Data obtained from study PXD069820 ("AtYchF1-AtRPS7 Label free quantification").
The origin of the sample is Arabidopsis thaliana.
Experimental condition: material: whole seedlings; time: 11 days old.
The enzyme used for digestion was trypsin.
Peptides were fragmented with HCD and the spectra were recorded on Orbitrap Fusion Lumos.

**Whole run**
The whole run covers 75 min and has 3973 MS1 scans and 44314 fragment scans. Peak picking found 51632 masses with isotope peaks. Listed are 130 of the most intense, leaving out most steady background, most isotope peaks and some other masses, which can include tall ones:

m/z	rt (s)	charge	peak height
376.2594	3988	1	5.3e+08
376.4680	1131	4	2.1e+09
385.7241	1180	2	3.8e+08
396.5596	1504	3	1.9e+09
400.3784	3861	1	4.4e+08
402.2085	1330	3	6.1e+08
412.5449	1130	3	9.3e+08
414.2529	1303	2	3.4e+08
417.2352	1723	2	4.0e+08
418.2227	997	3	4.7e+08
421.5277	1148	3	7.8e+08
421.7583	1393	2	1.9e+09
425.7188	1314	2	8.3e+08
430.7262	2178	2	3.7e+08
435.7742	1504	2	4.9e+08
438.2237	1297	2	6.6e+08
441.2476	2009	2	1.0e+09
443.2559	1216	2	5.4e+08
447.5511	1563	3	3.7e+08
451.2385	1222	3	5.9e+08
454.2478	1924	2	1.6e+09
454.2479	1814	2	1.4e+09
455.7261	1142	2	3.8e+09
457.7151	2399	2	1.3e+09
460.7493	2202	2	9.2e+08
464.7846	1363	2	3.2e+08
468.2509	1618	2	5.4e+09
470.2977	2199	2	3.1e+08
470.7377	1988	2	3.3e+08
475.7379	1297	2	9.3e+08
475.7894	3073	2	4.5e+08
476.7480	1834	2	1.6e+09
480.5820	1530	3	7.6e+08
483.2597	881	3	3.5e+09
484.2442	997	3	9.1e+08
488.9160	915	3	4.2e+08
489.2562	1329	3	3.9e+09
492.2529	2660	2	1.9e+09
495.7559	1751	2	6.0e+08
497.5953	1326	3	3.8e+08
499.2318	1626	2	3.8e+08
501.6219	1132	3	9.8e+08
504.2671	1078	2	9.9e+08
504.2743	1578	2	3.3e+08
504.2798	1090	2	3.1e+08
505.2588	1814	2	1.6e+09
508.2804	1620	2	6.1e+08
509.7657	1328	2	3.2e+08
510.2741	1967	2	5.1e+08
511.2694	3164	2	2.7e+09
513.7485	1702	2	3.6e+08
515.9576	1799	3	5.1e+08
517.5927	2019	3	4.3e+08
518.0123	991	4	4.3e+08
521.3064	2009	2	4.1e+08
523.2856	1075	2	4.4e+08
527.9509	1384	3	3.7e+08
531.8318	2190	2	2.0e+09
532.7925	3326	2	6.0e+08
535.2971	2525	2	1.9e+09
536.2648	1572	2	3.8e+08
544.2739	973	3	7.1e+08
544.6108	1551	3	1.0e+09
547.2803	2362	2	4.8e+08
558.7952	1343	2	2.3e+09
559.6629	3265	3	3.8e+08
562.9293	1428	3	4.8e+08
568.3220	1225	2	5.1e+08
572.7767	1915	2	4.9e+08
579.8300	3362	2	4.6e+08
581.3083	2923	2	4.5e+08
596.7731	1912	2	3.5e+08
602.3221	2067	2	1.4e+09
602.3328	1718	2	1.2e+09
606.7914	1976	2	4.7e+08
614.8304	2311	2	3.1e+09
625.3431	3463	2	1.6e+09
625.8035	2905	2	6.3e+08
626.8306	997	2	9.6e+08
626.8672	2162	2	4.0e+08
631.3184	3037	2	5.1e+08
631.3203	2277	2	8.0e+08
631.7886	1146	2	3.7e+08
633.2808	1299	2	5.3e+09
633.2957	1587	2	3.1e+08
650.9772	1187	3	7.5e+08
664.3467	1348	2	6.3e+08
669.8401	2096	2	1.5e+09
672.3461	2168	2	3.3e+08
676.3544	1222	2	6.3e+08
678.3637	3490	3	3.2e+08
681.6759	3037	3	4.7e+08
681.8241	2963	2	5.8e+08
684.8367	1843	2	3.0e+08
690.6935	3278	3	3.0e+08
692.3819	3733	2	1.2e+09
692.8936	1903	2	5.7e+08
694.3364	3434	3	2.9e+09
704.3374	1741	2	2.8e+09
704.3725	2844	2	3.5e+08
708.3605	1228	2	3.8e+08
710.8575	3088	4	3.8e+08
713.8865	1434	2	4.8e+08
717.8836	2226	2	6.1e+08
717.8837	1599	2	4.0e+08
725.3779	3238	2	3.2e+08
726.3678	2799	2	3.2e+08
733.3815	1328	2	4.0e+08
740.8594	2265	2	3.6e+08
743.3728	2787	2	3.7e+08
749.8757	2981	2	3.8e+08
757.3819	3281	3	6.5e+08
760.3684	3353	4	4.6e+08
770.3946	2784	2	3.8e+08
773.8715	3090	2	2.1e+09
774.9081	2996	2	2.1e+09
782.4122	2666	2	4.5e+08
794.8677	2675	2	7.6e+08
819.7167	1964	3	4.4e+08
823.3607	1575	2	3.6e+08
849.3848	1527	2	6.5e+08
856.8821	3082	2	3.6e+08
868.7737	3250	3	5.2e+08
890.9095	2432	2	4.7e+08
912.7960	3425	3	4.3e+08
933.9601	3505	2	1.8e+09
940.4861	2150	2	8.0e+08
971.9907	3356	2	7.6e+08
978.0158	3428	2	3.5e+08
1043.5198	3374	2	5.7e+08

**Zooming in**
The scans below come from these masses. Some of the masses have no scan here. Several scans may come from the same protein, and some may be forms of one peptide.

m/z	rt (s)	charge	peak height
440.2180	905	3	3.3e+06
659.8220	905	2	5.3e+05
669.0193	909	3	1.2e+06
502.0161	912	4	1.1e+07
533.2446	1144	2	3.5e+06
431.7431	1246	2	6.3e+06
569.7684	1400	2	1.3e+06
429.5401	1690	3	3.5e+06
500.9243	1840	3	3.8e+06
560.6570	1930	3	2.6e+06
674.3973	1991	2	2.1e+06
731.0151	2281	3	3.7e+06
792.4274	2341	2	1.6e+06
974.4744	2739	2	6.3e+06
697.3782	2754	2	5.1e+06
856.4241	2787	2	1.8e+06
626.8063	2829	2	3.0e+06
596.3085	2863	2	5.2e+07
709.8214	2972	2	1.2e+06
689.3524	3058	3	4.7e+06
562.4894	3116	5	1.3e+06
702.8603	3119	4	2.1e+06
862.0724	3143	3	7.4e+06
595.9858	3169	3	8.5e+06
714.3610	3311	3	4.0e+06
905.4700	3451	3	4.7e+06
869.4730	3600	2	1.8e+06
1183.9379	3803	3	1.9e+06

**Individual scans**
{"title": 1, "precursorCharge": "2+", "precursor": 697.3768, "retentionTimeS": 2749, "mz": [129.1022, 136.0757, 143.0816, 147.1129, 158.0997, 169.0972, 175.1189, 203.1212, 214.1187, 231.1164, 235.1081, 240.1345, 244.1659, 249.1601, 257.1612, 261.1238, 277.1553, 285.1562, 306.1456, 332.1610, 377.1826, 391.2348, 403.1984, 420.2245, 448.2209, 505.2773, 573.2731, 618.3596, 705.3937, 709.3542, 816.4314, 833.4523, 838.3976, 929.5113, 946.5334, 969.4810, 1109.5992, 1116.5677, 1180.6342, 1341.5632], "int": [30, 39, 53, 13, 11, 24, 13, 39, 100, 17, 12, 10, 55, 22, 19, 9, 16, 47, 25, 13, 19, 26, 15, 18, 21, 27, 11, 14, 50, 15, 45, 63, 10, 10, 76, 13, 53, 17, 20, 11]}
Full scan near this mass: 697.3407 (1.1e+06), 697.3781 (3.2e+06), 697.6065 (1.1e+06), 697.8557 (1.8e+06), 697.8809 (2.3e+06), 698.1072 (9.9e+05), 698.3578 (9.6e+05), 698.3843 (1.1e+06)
Marked peaks:
147.11 → y(1)
244.17 → y(2)
391.23 → y(3)
505.28 → y(4)
618.36 → y(5)
705.39 → y(6)
833.45 → y(7)
946.53 → y(8)
1109.60 → y(9)
1180.63 → y(10)
143.08 → b(2)
214.12 → b(3)
285.16 → b(4)
448.22 → b(5)
129.10 → y(1)-H2O
816.43 → y(7)-NH3
929.51 → y(8)-NH3
257.16 → a(4)
420.22 → a(5)
235.11 → int(AY)
249.16 → int(YL-CO)
277.16 → int(YL)
306.15 → int(AAY)
377.18 → int(AAAY)
136.08 → imm. Y
Proposed peptide: AAAAYLQSINFPK
Probability correct: 0.99
Protein: Phosphoglycolate phosphatase 1B, chloroplastic (PGLP1B, P0DKC4) (or a close relative)

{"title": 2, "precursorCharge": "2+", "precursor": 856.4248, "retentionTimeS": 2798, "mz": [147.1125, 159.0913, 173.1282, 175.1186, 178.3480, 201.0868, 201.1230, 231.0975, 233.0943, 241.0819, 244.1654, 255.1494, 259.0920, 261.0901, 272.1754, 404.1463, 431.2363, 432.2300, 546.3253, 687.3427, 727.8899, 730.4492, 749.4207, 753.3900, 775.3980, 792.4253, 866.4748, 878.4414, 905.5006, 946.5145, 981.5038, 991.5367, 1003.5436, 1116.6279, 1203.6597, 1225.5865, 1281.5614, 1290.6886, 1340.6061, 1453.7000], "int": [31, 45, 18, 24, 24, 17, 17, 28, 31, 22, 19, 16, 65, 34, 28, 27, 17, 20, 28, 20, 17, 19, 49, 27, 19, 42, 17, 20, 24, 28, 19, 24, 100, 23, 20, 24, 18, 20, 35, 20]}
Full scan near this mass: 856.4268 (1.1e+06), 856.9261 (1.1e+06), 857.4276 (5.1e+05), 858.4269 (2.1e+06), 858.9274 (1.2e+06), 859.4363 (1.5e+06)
Marked peaks:
147.11 → y(1)
546.33 → y(5)
730.45 → y(7)
946.51 → y(9)
1003.54 → y(10)
1116.63 → y(11)
1203.66 → y(12)
1290.69 → y(13)
259.09 → b(2)
241.08 → b(2)-H2O
404.15 → b(3)-H2O
231.10 → a(2)
Proposed peptide: EEYSSIGSEALTNALK
Probability correct: 0.99
Protein: Bifunctional D-cysteine desulfhydrase/1-aminocyclopropane-1-carboxylate deaminase, mitochondrial (DCD, F4HYF3)

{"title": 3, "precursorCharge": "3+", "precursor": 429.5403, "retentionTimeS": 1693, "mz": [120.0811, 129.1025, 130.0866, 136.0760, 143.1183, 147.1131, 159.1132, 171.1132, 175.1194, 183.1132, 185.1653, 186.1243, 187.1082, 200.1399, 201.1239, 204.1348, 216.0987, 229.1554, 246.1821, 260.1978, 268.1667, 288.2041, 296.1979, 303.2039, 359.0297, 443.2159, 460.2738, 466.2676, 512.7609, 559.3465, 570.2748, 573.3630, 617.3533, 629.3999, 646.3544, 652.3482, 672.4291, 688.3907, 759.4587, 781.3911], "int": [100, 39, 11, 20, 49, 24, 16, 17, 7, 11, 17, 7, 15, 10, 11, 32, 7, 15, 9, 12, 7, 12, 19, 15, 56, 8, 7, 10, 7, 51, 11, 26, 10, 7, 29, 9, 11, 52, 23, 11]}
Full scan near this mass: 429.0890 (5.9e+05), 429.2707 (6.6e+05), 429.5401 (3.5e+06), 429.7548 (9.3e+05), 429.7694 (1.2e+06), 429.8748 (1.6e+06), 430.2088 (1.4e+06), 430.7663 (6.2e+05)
Marked peaks:
147.11 → y(1)
204.13 → y(2)
303.20 → y(3)
466.27 → y(4)
652.35 → y(5)
781.39 → y(6)
512.76 → y(8)^2+
570.27 → y(9)^2+
129.10 → y(1)-H2O
130.09 → y(1)-NH3
186.12 → y(2)-H2O
187.11 → y(2)-NH3
120.08 → imm. F
136.08 → imm. Y
Proposed peptide: FDDKEWYVGK
Probability correct: 0.99
Protein: Polyadenylate-binding protein 4 (PAB4, O22173)

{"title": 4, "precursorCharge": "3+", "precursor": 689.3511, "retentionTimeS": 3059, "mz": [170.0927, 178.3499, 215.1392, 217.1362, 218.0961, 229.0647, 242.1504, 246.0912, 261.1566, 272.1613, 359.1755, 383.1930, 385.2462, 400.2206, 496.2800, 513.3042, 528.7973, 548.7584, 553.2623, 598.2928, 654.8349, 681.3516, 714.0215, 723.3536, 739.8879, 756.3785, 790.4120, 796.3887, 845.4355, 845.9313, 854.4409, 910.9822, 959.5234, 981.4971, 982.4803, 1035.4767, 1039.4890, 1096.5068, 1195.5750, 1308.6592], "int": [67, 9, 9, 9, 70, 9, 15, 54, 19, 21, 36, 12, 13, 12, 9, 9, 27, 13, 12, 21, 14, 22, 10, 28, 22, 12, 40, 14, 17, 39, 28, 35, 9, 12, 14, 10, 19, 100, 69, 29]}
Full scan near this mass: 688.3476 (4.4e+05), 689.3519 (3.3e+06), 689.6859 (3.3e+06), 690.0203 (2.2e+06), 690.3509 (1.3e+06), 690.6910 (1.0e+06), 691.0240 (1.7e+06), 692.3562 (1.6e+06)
Marked peaks:
261.16 → y(3)
553.26 → y(5)
796.39 → y(7)
1039.49 → y(9)
1096.51 → y(10)
548.76 → y(10)^2+
1195.58 → y(11)
598.29 → y(11)^2+
1308.66 → y(12)
654.83 → y(12)^2+
739.89 → y(14)^2+
790.41 → y(15)^2+
854.44 → y(16)^2+
910.98 → y(17)^2+
246.09 → b(2)
359.18 → b(3)
845.44 → y(16)-H2O^2+
845.93 → y(16)-NH3^2+
229.06 → b(2)-NH3
218.10 → a(2)
242.15 → int(LQ)
272.16 → int(TGL)
385.25 → int(TGLI)
400.22 → int(LQTG)
Proposed peptide: NMLQTGLIVGGWDKYEGGK
Probability correct: 0.99
Protein: Proteasome subunit beta type-6 (PBA1, Q8LD27)

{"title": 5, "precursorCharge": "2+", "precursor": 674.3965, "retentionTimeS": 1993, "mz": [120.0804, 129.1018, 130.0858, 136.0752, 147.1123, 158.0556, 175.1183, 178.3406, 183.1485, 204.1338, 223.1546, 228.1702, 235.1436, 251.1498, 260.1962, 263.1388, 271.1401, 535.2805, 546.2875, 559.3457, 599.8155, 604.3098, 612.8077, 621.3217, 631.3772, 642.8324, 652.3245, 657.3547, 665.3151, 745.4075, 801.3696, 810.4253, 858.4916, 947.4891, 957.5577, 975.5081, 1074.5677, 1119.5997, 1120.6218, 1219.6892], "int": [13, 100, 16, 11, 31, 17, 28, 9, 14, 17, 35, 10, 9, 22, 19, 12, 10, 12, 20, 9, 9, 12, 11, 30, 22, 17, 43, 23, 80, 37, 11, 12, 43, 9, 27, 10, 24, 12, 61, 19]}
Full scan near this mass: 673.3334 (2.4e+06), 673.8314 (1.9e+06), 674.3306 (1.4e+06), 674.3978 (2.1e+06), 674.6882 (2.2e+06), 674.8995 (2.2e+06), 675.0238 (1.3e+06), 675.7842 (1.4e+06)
Marked peaks:
147.11 → y(1)
260.20 → y(2)
559.35 → y(5)
745.41 → y(7)
858.49 → y(8)
957.56 → y(9)
1120.62 → y(10)
1219.69 → y(11)
228.17 → b(2)
975.51 → b(9)
129.10 → y(1)-H2O
130.09 → y(1)-NH3
136.08 → imm. Y
Proposed peptide: KVYVIGEEGILK
Probability correct: 0.99
Protein: Phosphoglycolate phosphatase 1B, chloroplastic (PGLP1B, P0DKC4) (or a close relative)

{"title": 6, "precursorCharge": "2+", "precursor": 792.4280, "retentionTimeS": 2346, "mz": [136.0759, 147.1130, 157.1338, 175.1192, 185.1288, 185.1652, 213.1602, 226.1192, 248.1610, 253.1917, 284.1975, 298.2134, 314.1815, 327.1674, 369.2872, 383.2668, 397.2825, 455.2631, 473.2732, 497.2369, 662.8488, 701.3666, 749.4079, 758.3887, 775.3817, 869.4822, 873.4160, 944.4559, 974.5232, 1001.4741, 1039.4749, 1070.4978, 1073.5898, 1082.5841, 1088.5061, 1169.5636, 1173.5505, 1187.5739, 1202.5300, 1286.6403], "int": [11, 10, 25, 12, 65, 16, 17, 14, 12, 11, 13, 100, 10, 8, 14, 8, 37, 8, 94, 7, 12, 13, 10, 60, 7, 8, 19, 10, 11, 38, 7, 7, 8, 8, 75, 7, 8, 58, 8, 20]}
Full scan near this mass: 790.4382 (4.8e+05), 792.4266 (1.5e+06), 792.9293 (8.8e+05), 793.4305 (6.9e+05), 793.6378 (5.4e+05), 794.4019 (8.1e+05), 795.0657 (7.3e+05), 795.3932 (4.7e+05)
Marked peaks: no assignments
Proposed peptide: no reliable match

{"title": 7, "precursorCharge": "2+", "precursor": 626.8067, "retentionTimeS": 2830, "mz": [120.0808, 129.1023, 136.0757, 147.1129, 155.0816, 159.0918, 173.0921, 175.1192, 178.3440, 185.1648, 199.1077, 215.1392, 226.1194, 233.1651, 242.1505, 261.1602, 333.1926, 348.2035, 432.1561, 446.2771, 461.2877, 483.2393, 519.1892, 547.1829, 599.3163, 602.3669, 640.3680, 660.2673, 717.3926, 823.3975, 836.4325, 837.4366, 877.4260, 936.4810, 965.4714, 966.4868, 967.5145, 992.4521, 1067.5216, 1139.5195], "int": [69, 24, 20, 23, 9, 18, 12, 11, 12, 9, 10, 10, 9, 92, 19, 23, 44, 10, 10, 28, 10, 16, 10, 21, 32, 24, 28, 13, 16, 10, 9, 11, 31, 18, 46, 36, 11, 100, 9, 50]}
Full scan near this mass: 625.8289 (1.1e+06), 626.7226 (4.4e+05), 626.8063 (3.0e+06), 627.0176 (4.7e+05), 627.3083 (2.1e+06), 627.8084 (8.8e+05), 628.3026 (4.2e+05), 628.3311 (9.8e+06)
Marked peaks:
147.11 → y(1)
333.19 → y(2)
446.28 → y(3)
602.37 → y(5)
717.39 → y(6)
877.43 → y(7)
992.45 → y(8)
1139.52 → y(9)
261.16 → b(2)
129.10 → y(1)-H2O
233.17 → a(2)
432.16 → int(C(+57.02)DGV)
120.08 → imm. F
159.09 → imm. W
Proposed peptide: IFDC(+57.02)DGVIWK
Probability correct: 0.70
Alternative assignments: LFDC(+57.02)DGVIWK, 0.25
I/L variants: identical fragment masses.
Protein: Phosphoglycolate phosphatase 1B, chloroplastic (PGLP1B, P0DKC4) (or a close relative)

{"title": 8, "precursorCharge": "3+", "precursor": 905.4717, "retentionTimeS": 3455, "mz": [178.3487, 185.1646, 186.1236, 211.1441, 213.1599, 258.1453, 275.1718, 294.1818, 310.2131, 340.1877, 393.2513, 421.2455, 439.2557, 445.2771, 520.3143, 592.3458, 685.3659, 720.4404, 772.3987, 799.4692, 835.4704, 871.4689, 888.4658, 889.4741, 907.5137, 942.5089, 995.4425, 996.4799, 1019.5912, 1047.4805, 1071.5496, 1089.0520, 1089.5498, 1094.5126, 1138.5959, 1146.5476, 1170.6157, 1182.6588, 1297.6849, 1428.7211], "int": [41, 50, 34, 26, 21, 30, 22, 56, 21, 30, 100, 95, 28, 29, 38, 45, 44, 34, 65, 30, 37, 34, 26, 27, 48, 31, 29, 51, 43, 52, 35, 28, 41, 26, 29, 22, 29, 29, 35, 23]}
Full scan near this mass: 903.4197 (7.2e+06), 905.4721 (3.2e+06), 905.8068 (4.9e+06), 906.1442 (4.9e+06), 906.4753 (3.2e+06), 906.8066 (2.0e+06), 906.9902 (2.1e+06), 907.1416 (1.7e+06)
Marked peaks:
275.17 → y(2)
445.28 → y(4)
592.35 → y(5)
720.44 → y(6)
835.47 → y(7)
1019.59 → y(9)
1182.66 → y(10)
1297.68 → y(11)
1428.72 → y(12)
996.48 → y(17)^2+
1089.05 → y(19)^2+
340.19 → b(3)
439.26 → b(4)
258.15 → y(2)-NH3
889.47 → y(8)-NH3
421.25 → b(4)-H2O
520.31 → b(5)-H2O
185.16 → int(LV-CO)
186.12 → int(GK)
211.14 → int(PL)
213.16 → int(LV)
310.21 → int(PLV)
1089.55 → y(19)^2+ isotope
Proposed peptide: EPLVVGKPSTFMMDYLADKFGIQK
Probability correct: 0.99
Protein: Phosphoglycolate phosphatase 1B, chloroplastic (PGLP1B, P0DKC4) (or a close relative)

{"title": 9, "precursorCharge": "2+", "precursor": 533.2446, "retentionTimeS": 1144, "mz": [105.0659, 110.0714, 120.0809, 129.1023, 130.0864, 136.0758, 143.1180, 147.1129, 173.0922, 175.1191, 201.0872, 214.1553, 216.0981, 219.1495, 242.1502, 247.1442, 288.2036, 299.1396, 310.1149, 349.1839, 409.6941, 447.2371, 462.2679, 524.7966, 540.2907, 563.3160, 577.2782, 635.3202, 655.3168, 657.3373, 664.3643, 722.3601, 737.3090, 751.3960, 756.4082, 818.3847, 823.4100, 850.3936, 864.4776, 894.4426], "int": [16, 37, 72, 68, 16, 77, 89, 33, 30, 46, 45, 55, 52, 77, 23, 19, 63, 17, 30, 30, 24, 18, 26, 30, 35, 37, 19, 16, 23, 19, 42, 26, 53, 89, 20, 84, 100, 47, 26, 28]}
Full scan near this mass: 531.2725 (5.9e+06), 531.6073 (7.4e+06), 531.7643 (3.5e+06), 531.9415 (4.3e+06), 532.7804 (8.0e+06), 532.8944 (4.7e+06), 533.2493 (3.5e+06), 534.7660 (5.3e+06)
Marked peaks:
175.12 → y(1)
577.28 → y(5)
737.31 → y(6)
850.39 → y(7)
216.10 → b(2)
Proposed peptide: SQIC(+57.02)MVGDR
Probability correct: 0.90
Protein: Phosphoglycolate phosphatase 1B, chloroplastic (PGLP1B, P0DKC4) (or a close relative)

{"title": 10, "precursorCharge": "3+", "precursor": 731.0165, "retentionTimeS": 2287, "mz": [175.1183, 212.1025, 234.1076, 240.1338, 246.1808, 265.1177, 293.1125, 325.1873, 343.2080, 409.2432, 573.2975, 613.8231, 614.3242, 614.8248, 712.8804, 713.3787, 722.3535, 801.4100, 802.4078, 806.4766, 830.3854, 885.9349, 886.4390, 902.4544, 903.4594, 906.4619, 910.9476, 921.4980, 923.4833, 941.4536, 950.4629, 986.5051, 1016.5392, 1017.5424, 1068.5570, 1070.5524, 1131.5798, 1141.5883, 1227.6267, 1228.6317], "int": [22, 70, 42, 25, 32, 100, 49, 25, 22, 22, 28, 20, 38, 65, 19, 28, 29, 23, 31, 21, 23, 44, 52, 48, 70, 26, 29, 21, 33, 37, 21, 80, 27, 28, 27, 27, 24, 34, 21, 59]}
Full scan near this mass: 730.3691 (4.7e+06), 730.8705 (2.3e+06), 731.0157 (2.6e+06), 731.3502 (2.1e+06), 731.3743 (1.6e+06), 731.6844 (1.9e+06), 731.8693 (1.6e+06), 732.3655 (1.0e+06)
Marked peaks:
246.18 → y(2)
409.24 → y(3)
806.48 → y(7)
921.50 → y(8)
712.88 → y(13)^2+
885.93 → y(17)^2+
293.11 → b(2)
941.45 → y(18)-NH3^2+
265.12 → a(2)
713.38 → y(13)^2+ isotope
886.44 → y(17)^2+ isotope
Proposed peptide: YEQGSSDGGNKFDGLNLYVK
Probability correct: 0.90
Protein: Polyadenylate-binding protein 4 (PAB4, O22173)
Likely also present: MTPNITDITEPAR/2 at m/z 729.87, with y(1) 175.12, y(3) 343.21, y(5) 573.30, y(7) 801.41, y(8) 902.45

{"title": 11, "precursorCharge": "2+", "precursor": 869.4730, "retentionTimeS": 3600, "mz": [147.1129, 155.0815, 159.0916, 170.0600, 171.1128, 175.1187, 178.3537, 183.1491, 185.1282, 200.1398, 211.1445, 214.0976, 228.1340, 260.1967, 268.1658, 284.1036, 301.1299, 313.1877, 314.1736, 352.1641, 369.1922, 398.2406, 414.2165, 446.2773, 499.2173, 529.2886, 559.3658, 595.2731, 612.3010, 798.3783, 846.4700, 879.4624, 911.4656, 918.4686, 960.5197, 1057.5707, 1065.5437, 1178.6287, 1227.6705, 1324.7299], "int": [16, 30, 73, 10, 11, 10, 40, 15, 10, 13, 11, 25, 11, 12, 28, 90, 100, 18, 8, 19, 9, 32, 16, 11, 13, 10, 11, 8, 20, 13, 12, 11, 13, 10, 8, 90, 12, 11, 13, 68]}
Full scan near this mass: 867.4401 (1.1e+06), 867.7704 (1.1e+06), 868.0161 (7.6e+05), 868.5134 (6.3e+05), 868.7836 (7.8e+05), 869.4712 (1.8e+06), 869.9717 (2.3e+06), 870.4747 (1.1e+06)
Marked peaks:
147.11 → y(1)
260.20 → y(2)
446.28 → y(3)
559.37 → y(4)
846.47 → y(7)
960.52 → y(8)
1057.57 → y(9)
529.29 → y(9)^2+
1227.67 → y(11)
1324.73 → y(12)
301.13 → b(2)
414.22 → b(3)
284.10 → b(2)-NH3
155.08 → int(PG)
171.11 → int(GL)
183.15 → int(LP-CO)
200.14 → int(NL-CO)
211.14 → int(LP)
228.13 → int(NL)
268.17 → int(LPG)
499.22 → int(PNGTE)
612.30 → int(PNGTEL)
159.09 → imm. W
Proposed peptide: WNLPGLPNGTELWIK
Probability correct: 0.99
Protein: Bifunctional D-cysteine desulfhydrase/1-aminocyclopropane-1-carboxylate deaminase, mitochondrial (DCD, F4HYF3)

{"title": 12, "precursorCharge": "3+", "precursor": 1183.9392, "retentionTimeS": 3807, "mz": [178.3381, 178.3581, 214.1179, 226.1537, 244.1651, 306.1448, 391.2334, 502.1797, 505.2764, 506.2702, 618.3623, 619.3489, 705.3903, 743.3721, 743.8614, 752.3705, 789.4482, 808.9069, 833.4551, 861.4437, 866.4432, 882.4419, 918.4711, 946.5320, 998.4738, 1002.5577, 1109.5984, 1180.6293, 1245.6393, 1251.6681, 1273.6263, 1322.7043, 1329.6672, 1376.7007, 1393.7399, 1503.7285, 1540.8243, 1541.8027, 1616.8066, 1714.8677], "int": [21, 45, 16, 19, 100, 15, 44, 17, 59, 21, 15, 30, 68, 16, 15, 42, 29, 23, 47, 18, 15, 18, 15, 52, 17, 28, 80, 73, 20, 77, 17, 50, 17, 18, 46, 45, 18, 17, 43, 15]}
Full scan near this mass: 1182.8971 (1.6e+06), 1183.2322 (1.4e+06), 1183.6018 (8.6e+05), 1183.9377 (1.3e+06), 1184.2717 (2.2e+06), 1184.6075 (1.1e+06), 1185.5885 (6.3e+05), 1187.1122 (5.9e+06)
Marked peaks:
244.17 → y(2)
391.23 → y(3)
505.28 → y(4)
618.36 → y(5)
705.39 → y(6)
833.46 → y(7)
946.53 → y(8)
1109.60 → y(9)
1180.63 → y(10)
1251.67 → y(11)
1322.70 → y(12)
1393.74 → y(13)
1540.82 → y(14)
1714.87 → y(16)
619.35 → b(5)
789.45 → b(7)
1002.56 → b(9)
1245.64 → b(11)
1503.73 → b(13)
752.37 → b(13)^2+
1616.81 → b(14)
808.91 → b(14)^2+
882.44 → b(15)^2+
226.15 → y(2)-H2O
1376.70 → y(13)-NH3
743.37 → b(13)-H2O^2+
743.86 → b(13)-NH3^2+
214.12 → int(NV)
306.14 → int(FAS)
502.18 → int(NEEE)
Proposed peptide: KFETLGLNVNEEEIFASSFAAAAYLQSINFPK picked at isotope +1
Probability correct: 0.99
Protein: Phosphoglycolate phosphatase 1B, chloroplastic (PGLP1B, P0DKC4) (or a close relative)

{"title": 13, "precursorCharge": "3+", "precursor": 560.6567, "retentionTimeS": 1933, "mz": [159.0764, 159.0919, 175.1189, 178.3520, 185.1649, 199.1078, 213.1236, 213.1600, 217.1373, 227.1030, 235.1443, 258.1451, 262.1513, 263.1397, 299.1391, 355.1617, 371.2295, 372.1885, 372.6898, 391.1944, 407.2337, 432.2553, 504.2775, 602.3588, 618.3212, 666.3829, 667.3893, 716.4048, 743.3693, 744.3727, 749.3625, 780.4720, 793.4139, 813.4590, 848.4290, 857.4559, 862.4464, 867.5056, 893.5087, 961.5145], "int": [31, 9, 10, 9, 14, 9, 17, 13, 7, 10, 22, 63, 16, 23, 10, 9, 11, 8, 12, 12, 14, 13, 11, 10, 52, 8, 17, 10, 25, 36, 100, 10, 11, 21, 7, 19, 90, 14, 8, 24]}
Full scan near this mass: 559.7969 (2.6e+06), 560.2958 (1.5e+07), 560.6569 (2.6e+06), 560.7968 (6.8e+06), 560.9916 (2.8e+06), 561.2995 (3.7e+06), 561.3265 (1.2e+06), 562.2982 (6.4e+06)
Marked peaks:
175.12 → y(1)
262.15 → y(2)
432.26 → y(4)
602.36 → y(6)
716.40 → y(7)
813.46 → y(8)
407.23 → y(8)^2+
667.39 → b(7)
780.47 → b(8)
867.51 → b(9)
Proposed peptide: IRPVGSGLSPNGIGLSR
Probability correct: 0.99
Protein: L-galactono-1,4-lactone dehydrogenase, mitochondrial (GLDH, Q9SU56)
Likely also present: SAVLMNLESR/2 at m/z 560.30, with b(2) 159.08, b(3) 258.15, b(4) 371.23, y(3) 391.19, y(4) 504.28, y(5) 618.32, y(6) 749.36, y(7) 862.45, y(8) 961.51

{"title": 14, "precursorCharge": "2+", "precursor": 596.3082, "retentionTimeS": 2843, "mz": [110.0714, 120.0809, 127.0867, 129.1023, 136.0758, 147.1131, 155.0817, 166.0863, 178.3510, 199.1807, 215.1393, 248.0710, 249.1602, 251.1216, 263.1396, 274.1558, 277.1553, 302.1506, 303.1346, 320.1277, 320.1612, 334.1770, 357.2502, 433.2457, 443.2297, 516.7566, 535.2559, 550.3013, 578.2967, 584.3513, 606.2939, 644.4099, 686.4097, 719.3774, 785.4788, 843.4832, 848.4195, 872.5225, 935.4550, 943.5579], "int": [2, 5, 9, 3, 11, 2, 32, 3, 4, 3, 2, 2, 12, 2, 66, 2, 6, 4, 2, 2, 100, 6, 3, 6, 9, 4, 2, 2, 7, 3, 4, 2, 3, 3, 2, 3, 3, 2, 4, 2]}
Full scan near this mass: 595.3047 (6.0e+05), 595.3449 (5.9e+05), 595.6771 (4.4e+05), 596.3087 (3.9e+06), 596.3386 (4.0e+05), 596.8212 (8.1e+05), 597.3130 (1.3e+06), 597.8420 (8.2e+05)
Marked peaks: no assignments
Proposed peptide: not identified

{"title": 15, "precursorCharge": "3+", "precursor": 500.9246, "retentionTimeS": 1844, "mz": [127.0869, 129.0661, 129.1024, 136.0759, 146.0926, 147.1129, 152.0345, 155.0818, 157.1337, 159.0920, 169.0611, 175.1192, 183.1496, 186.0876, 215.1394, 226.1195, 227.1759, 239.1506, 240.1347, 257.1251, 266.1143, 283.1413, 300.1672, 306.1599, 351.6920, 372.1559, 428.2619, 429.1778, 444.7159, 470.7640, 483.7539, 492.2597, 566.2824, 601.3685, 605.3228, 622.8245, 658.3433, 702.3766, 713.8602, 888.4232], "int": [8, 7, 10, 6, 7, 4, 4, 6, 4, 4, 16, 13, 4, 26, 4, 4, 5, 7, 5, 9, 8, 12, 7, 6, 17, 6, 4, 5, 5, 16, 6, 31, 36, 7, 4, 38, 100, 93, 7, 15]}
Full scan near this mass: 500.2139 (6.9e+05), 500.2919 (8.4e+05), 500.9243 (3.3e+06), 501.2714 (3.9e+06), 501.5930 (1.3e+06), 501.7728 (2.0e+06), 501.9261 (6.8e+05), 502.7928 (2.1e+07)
Marked peaks:
175.12 → y(1)
306.16 → y(2)
888.42 → y(7)
444.72 → y(7)^2+
566.28 → y(9)^2+
622.82 → y(10)^2+
658.34 → y(11)^2+
186.09 → b(2)
257.13 → b(3)
713.86 → y(12)-NH3^2+
169.06 → b(2)-NH3
428.26 → int(AISR)
159.09 → imm. W
Proposed peptide: GQAISRPPAWMMR
Probability correct: 0.99
Protein: Uroporphyrinogen decarboxylase 1, chloroplastic (HEME1, Q93ZB6)

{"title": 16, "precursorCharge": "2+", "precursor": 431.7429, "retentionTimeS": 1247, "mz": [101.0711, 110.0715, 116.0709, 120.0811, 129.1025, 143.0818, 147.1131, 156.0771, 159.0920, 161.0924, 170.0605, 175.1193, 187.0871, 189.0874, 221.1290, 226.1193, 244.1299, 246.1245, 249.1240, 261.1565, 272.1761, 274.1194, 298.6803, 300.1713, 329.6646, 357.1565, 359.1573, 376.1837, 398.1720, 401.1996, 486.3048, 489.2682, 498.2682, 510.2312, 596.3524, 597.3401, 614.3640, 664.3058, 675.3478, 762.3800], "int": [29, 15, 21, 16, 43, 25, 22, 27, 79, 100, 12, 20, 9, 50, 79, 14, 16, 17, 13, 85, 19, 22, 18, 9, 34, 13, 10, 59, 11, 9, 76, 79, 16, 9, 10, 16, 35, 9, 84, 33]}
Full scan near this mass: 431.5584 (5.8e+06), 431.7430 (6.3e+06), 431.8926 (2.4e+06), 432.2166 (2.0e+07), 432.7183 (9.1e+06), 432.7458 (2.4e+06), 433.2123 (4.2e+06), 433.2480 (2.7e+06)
Marked peaks:
175.12 → y(1)
486.30 → y(4)
614.36 → y(5)
249.12 → b(2)
596.35 → y(5)-H2O
597.34 → y(5)-NH3
298.68 → y(5)-H2O^2+
221.13 → a(2)
101.07 → imm. Q
120.08 → imm. F
Proposed peptide: TFQPTIR
Probability correct: 0.98
Protein: Sec-independent protein translocase protein TATB, chloroplastic (TATB, Q9XH75)
Likely also present: TSWLDNK/2 at m/z 432.22, with y(1) 147.11, b(2) 189.09, y(2) 261.16, y(3) 376.18, y(4) 489.27, y(5) 675.35, y(6) 762.38

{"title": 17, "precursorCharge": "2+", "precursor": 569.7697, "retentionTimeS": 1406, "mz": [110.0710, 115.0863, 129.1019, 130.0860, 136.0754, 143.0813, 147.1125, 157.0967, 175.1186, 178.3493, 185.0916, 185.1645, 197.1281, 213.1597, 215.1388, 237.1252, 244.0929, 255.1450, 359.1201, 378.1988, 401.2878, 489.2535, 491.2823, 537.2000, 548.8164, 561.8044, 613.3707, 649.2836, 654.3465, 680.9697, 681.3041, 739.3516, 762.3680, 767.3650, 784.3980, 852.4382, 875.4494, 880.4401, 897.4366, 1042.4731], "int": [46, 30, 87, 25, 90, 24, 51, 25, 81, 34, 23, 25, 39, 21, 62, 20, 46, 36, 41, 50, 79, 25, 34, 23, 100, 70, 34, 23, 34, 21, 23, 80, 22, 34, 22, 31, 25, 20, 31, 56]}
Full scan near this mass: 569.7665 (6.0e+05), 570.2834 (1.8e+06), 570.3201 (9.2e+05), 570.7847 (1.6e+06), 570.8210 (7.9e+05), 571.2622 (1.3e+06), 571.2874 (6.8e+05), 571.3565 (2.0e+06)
Marked peaks: no assignments
Proposed peptide: unknown

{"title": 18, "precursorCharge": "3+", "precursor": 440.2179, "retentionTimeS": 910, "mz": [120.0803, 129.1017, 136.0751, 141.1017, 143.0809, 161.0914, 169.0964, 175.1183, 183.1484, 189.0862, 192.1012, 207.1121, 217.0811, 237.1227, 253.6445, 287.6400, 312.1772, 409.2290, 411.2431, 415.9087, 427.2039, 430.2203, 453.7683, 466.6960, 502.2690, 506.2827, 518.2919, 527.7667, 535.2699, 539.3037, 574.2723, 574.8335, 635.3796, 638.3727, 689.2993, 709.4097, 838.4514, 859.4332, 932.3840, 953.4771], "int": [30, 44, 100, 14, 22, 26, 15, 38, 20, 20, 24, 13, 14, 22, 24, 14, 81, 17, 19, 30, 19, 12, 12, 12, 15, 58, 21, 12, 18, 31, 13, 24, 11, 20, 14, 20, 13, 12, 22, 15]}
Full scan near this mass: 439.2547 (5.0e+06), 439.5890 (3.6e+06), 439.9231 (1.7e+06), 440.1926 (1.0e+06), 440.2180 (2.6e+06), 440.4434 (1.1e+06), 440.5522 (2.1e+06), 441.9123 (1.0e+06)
Marked peaks:
175.12 → y(1)
411.24 → y(3)
539.30 → y(4)
638.37 → y(5)
709.41 → y(6)
838.45 → y(7)
953.48 → y(8)
527.77 → y(9)^2+
237.12 → a(2)
136.08 → imm. Y
Proposed peptide: YTTDEAVQHVR
Probability correct: 0.98
Protein: L-galactono-1,4-lactone dehydrogenase, mitochondrial (GLDH, Q9SU56)

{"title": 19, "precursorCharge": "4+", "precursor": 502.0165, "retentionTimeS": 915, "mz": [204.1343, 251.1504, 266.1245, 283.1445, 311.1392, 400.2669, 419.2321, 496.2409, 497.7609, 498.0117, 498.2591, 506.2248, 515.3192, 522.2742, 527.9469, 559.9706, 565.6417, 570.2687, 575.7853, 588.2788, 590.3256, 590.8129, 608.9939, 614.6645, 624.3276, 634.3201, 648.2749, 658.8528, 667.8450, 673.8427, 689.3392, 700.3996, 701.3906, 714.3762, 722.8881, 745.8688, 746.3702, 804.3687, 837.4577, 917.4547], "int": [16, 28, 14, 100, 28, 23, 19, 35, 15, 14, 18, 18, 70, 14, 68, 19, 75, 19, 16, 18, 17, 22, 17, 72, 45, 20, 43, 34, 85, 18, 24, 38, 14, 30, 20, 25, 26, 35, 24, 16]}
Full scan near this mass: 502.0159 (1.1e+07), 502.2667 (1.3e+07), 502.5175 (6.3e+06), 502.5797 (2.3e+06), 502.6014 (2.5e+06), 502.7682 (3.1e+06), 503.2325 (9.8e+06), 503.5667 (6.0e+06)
Marked peaks:
515.32 → y(5)
700.40 → y(7)
837.46 → y(8)
419.23 → y(8)^2+
590.33 → y(11)^2+
658.85 → y(12)^2+
722.89 → y(13)^2+
527.95 → y(14)^3+
565.64 → y(15)^3+
614.66 → y(16)^3+
311.14 → b(2)
689.34 → b(5)
745.87 → b(12)^2+
714.38 → y(13)-NH3^2+
283.14 → a(2)
497.76 → precursor-NH3^4+
251.15 → int(LH)
266.12 → int(HQ)
498.01 → precursor-NH3^4+ isotope
498.26 → precursor-NH3^4+ 2nd isotope
746.37 → b(12)^2+ isotope
Proposed peptide: YFLHQHTIQHGQPATVK
Probability correct: 0.99
Protein: Proteasome subunit beta type-6 (PBA1, Q8LD27)
Likely also present: HTYSVIDC(+57.02)EPKR/3 at m/z 502.25, with y(3) 400.27, b(5) 588.28, y(6) 804.37, y(7) 917.45

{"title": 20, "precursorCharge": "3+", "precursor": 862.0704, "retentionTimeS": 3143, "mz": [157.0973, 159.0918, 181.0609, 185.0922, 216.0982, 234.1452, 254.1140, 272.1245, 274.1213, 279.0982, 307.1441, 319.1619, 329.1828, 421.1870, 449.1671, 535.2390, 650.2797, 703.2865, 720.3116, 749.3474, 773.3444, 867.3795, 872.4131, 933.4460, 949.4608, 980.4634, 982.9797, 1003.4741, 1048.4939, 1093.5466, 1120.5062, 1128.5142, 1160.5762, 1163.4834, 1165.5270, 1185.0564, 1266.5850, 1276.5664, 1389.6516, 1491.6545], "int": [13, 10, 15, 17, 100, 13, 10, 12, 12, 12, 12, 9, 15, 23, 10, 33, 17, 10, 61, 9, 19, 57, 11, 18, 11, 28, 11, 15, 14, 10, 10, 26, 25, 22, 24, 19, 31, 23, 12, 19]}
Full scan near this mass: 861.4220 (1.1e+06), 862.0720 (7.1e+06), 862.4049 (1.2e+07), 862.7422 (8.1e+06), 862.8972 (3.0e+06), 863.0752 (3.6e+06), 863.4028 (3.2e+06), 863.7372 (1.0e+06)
Marked peaks:
307.14 → y(2)
421.19 → y(4)
720.31 → y(7)
867.38 → y(8)
980.46 → y(9)
1093.55 → y(10)
933.45 → y(17)^2+
982.98 → y(18)^2+
1048.49 → y(19)^2+
1128.51 → y(20)^2+
1185.06 → y(21)^2+
216.10 → b(2)
329.18 → b(3)
1491.65 → b(13)
703.29 → y(7)-NH3
157.10 → int(VG)
272.12 → int(VGD)
274.12 → int(IC(+57.02))
Proposed peptide: SQIC(+57.02)MVGDRLDTDILFGQNGGC(+57.02)K
Probability correct: 0.99
Protein: Phosphoglycolate phosphatase 1B, chloroplastic (PGLP1B, P0DKC4) (or a close relative)

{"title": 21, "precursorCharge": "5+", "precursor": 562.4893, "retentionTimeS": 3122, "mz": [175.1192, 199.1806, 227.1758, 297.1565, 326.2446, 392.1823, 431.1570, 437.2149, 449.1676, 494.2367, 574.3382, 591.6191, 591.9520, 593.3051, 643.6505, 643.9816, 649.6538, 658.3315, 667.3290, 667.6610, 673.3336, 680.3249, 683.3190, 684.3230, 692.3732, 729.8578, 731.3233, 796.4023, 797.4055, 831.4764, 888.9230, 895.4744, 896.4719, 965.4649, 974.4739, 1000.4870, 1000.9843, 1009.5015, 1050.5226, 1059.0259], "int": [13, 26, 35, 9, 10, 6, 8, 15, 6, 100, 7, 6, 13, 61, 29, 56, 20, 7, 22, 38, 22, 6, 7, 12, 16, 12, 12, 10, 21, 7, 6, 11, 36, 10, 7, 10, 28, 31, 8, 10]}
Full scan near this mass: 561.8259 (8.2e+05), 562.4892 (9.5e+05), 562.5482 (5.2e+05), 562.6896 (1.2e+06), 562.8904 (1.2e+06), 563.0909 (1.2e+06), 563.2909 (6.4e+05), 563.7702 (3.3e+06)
Marked peaks:
175.12 → y(1)
437.21 → y(3)
494.24 → y(4)
593.31 → y(5)
297.16 → y(5)^2+
692.37 → y(6)
649.65 → b(17)^3+
1009.50 → b(18)^2+
673.33 → b(18)^3+
1059.03 → b(19)^2+
965.46 → b(17)-NH3^2+
1000.49 → b(18)-H2O^2+
1000.98 → b(18)-NH3^2+
Proposed peptide: QIELKPGFLMEHDHDVGAVVVGFDR
Probability correct: 0.90
Protein: Phosphoglycolate phosphatase 1B, chloroplastic (PGLP1B, P0DKC4) (or a close relative)

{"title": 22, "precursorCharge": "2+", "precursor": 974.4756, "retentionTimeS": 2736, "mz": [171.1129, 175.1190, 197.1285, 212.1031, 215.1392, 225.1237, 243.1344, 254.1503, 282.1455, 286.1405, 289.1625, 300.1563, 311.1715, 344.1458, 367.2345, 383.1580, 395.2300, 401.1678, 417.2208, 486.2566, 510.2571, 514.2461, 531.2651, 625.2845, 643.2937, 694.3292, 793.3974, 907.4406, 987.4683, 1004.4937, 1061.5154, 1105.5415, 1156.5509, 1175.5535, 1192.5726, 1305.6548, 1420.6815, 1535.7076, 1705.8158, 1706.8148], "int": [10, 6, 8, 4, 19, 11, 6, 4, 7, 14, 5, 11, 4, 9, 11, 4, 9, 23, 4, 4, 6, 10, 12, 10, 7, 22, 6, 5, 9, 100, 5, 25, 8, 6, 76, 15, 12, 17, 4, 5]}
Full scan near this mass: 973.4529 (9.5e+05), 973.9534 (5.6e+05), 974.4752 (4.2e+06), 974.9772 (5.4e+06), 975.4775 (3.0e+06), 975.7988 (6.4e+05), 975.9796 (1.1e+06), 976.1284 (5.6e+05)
Marked peaks:
175.12 → y(1)
289.16 → y(2)
417.22 → y(3)
531.27 → y(4)
694.33 → y(5)
793.40 → y(6)
907.44 → y(7)
1004.49 → y(8)
1105.54 → y(9)
1192.57 → y(10)
1305.65 → y(11)
1420.68 → y(12)
1535.71 → y(13)
1705.82 → y(15)
243.13 → b(2)
300.16 → b(3)
643.29 → b(6)
987.47 → y(8)-NH3
1175.55 → y(10)-NH3
225.12 → b(2)-H2O
282.15 → b(3)-H2O
395.23 → b(4)-H2O
510.26 → b(5)-H2O
625.28 → b(6)-H2O
215.14 → a(2)
171.11 → int(IG)
212.10 → int(PN)
286.14 → int(GLD)
311.17 → int(PNV)
344.15 → int(LDD)
401.17 → int(GLDD)
1706.81 → y(15) isotope
Proposed peptide: EIGLDDISTPNVYNQNR
Probability correct: 0.99
Protein: Sec-independent protein translocase protein TATB, chloroplastic (TATB, Q9XH75)

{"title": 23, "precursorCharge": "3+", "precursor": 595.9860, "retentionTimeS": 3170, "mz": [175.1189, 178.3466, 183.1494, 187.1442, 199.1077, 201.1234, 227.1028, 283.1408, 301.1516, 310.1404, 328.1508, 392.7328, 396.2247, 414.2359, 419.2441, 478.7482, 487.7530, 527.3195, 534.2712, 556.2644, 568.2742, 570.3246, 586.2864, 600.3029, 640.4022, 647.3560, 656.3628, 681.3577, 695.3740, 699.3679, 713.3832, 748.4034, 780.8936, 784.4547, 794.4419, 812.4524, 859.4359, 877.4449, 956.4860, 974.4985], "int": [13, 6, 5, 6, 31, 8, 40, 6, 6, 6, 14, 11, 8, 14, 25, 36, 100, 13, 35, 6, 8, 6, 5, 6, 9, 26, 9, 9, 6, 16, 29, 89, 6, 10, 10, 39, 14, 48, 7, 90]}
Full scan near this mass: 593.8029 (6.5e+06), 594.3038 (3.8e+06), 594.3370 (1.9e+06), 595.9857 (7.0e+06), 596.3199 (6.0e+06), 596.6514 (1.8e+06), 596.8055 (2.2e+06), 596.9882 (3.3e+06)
Marked peaks:
175.12 → y(1)
419.24 → y(3)
534.27 → y(4)
647.36 → y(5)
748.40 → y(6)
877.44 → y(7)
974.50 → y(8)
487.75 → y(8)^2+
301.15 → b(3)
414.24 → b(4)
527.32 → b(5)
656.36 → b(6)
713.38 → b(7)
812.45 → b(8)
859.44 → y(7)-H2O
956.49 → y(8)-H2O
478.75 → y(8)-H2O^2+
283.14 → b(3)-H2O
396.22 → b(4)-H2O
199.11 → b(4)-NH3^2+
695.37 → b(7)-H2O
794.44 → b(8)-H2O
784.45 → a(8)
227.10 → int(PE)
310.14 → int(PET-H2O)
328.15 → int(PET)
556.26 → int(PETLD)
Proposed peptide: GDKLIEGVPETLDMLR
Probability correct: 0.99
Protein: Phosphoglycolate phosphatase 1B, chloroplastic (PGLP1B, P0DKC4) (or a close relative)

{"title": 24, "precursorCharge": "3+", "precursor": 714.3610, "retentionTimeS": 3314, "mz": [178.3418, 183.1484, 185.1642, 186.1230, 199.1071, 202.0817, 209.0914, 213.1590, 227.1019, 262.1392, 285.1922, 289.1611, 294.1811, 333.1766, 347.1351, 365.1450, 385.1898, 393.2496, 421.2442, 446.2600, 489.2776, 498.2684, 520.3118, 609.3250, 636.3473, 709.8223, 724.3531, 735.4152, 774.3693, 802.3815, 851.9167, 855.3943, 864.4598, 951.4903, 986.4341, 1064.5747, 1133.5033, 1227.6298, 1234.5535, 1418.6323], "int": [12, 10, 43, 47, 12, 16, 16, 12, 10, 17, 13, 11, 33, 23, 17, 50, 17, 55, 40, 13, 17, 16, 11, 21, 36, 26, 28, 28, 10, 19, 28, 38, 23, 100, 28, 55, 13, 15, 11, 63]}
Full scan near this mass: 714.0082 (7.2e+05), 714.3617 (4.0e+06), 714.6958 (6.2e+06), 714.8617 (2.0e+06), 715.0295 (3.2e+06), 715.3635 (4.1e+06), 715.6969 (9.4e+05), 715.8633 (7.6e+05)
Relative to scan 8, this peptide measures about 573.33 Da lighter. Shifted by that mass: scan 8's y(7) to 262.14 (y(2) here), y(9) to 446.26 (y(4) here), y(10) to 609.33 (y(5) here), y(11) to 724.35 (y(6) here), y(12) to 855.39 (y(7) here).
Marked peaks:
262.14 → y(2)
333.18 → y(3)
446.26 → y(4)
609.33 → y(5)
724.35 → y(6)
855.39 → y(7)
986.43 → y(8)
1133.50 → y(9)
1234.55 → y(10)
1418.63 → y(12)
709.82 → y(12)^2+
802.38 → y(14)^2+
851.92 → y(15)^2+
227.10 → b(2)
209.09 → b(2)-H2O
421.24 → b(4)-H2O
520.31 → b(5)-H2O
199.11 → a(2)
285.19 → int(VGK)
Proposed peptide: EPLVVGKPSTFMMDYLADK
Probability correct: 0.99
Protein: Phosphoglycolate phosphatase 1B, chloroplastic (PGLP1B, P0DKC4) (or a close relative)
Likely also present: NSYLSEVFSIGGR/2 at m/z 714.86, with b(2) 202.08, y(3) 289.16, b(3) 365.15, y(5) 489.28, y(6) 636.35, y(7) 735.42, y(8) 864.46, y(9) 951.49, y(10) 1064.57

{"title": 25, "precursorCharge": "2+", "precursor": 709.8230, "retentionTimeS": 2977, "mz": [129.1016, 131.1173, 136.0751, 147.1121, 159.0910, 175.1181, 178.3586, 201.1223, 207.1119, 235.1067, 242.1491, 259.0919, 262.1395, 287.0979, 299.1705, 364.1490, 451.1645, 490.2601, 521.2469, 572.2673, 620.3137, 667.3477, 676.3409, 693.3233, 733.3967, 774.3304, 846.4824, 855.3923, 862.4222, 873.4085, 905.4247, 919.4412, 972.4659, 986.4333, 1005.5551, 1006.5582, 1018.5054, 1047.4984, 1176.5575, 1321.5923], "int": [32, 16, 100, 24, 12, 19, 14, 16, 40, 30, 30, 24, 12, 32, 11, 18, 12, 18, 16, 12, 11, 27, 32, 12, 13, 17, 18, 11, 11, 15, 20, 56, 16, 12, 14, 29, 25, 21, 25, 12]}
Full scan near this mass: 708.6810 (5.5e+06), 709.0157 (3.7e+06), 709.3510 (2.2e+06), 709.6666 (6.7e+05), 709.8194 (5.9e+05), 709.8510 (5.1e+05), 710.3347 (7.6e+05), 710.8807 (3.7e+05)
Relative to scan 24, the neutral mass is about 722.43 Da lighter. Shared peaks include that scan's y(2), y(7) and y(8).
Marked peaks:
147.11 → y(1)
262.14 → y(2)
855.39 → y(7)
986.43 → y(8)
1321.59 → y(11)
129.10 → y(1)-H2O
136.08 → imm. Y
Proposed peptide: PSTFMMDYLADK
Probability correct: 0.80
Protein: Phosphoglycolate phosphatase 1B, chloroplastic (PGLP1B, P0DKC4) (or a close relative), if the peptide is right

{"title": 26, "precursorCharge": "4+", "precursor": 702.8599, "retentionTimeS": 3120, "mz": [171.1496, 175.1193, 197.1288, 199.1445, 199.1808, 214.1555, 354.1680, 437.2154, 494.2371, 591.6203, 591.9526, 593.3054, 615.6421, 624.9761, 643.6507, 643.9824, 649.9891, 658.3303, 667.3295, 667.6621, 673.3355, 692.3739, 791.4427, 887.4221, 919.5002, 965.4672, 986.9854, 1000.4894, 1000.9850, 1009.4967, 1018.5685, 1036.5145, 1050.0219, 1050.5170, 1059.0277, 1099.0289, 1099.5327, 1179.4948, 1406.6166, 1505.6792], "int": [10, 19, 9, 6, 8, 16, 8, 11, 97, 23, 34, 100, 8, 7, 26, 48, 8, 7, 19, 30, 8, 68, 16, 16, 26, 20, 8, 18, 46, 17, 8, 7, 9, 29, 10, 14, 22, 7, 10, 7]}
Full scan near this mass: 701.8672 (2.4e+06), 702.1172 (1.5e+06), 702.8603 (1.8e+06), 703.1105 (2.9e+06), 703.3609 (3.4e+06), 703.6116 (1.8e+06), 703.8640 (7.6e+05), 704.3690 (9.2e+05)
Same neutral mass as scan 21, at another charge and at about the same time. The peaks in common include scan 21's b(18)^2+, b(18)^3+, b(19)^2+, y(1), y(3), y(4), y(5) and y(6).
Marked peaks:
175.12 → y(1)
437.22 → y(3)
494.24 → y(4)
593.31 → y(5)
692.37 → y(6)
791.44 → y(7)
919.50 → y(9)
1018.57 → y(10)
1099.03 → y(20)^2+
1009.50 → b(18)^2+
673.34 → b(18)^3+
1059.03 → b(19)^2+
354.17 → b(3)-NH3
887.42 → b(15)-NH3^2+
965.47 → b(17)-NH3^2+
1000.49 → b(18)-H2O^2+
1000.99 → b(18)-NH3^2+
1050.02 → b(19)-H2O^2+
214.16 → a(2)
171.15 → int(VV-CO)
199.14 → int(VV)
1099.53 → y(20)^2+ isotope
Proposed peptide: QIELKPGFLMEHDHDVGAVVVGFDR
Probability correct: 0.90
Protein: Phosphoglycolate phosphatase 1B, chloroplastic (PGLP1B, P0DKC4) (or a close relative)

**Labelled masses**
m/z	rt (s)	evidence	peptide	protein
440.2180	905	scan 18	YTTDEAVQHVR	GLDH
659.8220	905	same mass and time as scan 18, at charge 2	YTTDEAVQHVR	GLDH
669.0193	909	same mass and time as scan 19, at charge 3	YFLHQHTIQHGQPATVK	PBA1
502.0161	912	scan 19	YFLHQHTIQHGQPATVK	PBA1
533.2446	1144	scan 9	SQIC(+57.02)MVGDR	PGLP1B (or a close relative)
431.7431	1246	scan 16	TFQPTIR	TATB
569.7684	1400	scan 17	unknown	-
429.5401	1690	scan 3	FDDKEWYVGK	PAB4
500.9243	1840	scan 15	GQAISRPPAWMMR	HEME1
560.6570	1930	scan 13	IRPVGSGLSPNGIGLSR	GLDH
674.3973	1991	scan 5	KVYVIGEEGILK	PGLP1B (or a close relative)
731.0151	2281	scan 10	YEQGSSDGGNKFDGLNLYVK	PAB4
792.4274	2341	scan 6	unknown	-
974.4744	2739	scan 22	EIGLDDISTPNVYNQNR	TATB
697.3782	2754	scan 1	AAAAYLQSINFPK	PGLP1B (or a close relative)
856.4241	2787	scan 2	EEYSSIGSEALTNALK	DCD
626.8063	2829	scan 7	IFDC(+57.02)DGVIWK (I or L uncertain)	PGLP1B (or a close relative)
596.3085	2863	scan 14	unknown	-
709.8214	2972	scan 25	PSTFMMDYLADK (uncertain)	PGLP1B (or a close relative), if the peptide is right
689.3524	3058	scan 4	NMLQTGLIVGGWDKYEGGK	PBA1
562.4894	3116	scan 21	QIELKPGFLMEHDHDVGAVVVGFDR	PGLP1B (or a close relative)
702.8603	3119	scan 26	QIELKPGFLMEHDHDVGAVVVGFDR	PGLP1B (or a close relative)
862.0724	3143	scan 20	SQIC(+57.02)MVGDRLDTDILFGQNGGC(+57.02)K	PGLP1B (or a close relative)
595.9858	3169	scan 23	GDKLIEGVPETLDMLR	PGLP1B (or a close relative)
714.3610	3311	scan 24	EPLVVGKPSTFMMDYLADK	PGLP1B (or a close relative)
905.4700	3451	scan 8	EPLVVGKPSTFMMDYLADKFGIQK	PGLP1B (or a close relative)
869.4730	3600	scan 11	WNLPGLPNGTELWIK	DCD
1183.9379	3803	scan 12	KFETLGLNVNEEEIFASSFAAAAYLQSINFPK picked at isotope +1	PGLP1B (or a close relative)

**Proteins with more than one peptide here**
- Scans 1, 5, 7, 8, 9, 12, 20, 21, 23, 24 and 26: 10 peptides of Phosphoglycolate phosphatase 1B, chloroplastic (PGLP1B, P0DKC4). These scans cover residues 83-108, 131-162, 165-176, 195-219 and 275-321 of its 362 residues. Each could also come from a close relative. Scan 25 may belong here too.
- Scans 2 and 11: 2 peptides of Bifunctional D-cysteine desulfhydrase/1-aminocyclopropane-1-carboxylate deaminase, mitochondrial (DCD, F4HYF3). These scans cover residues 66-80 and 174-189 of its 401 residues.
- Scans 3 and 10: 2 peptides of Polyadenylate-binding protein 4 (PAB4, O22173). These scans cover residues 290-299 and 314-333 of its 662 residues.
- Scans 4 and 19: 2 peptides of Proteasome subunit beta type-6 (PBA1, Q8LD27). These scans cover residues 73-89 and 104-122 of its 233 residues.
- Scans 13 and 18: 2 peptides of L-galactono-1,4-lactone dehydrogenase, mitochondrial (GLDH, Q9SU56). These scans cover residues 149-165 and 350-360 of its 610 residues.
- Scans 16 and 22: 2 peptides of Sec-independent protein translocase protein TATB, chloroplastic (TATB, Q9XH75). These scans cover residues 123-129 and 145-161 of its 260 residues.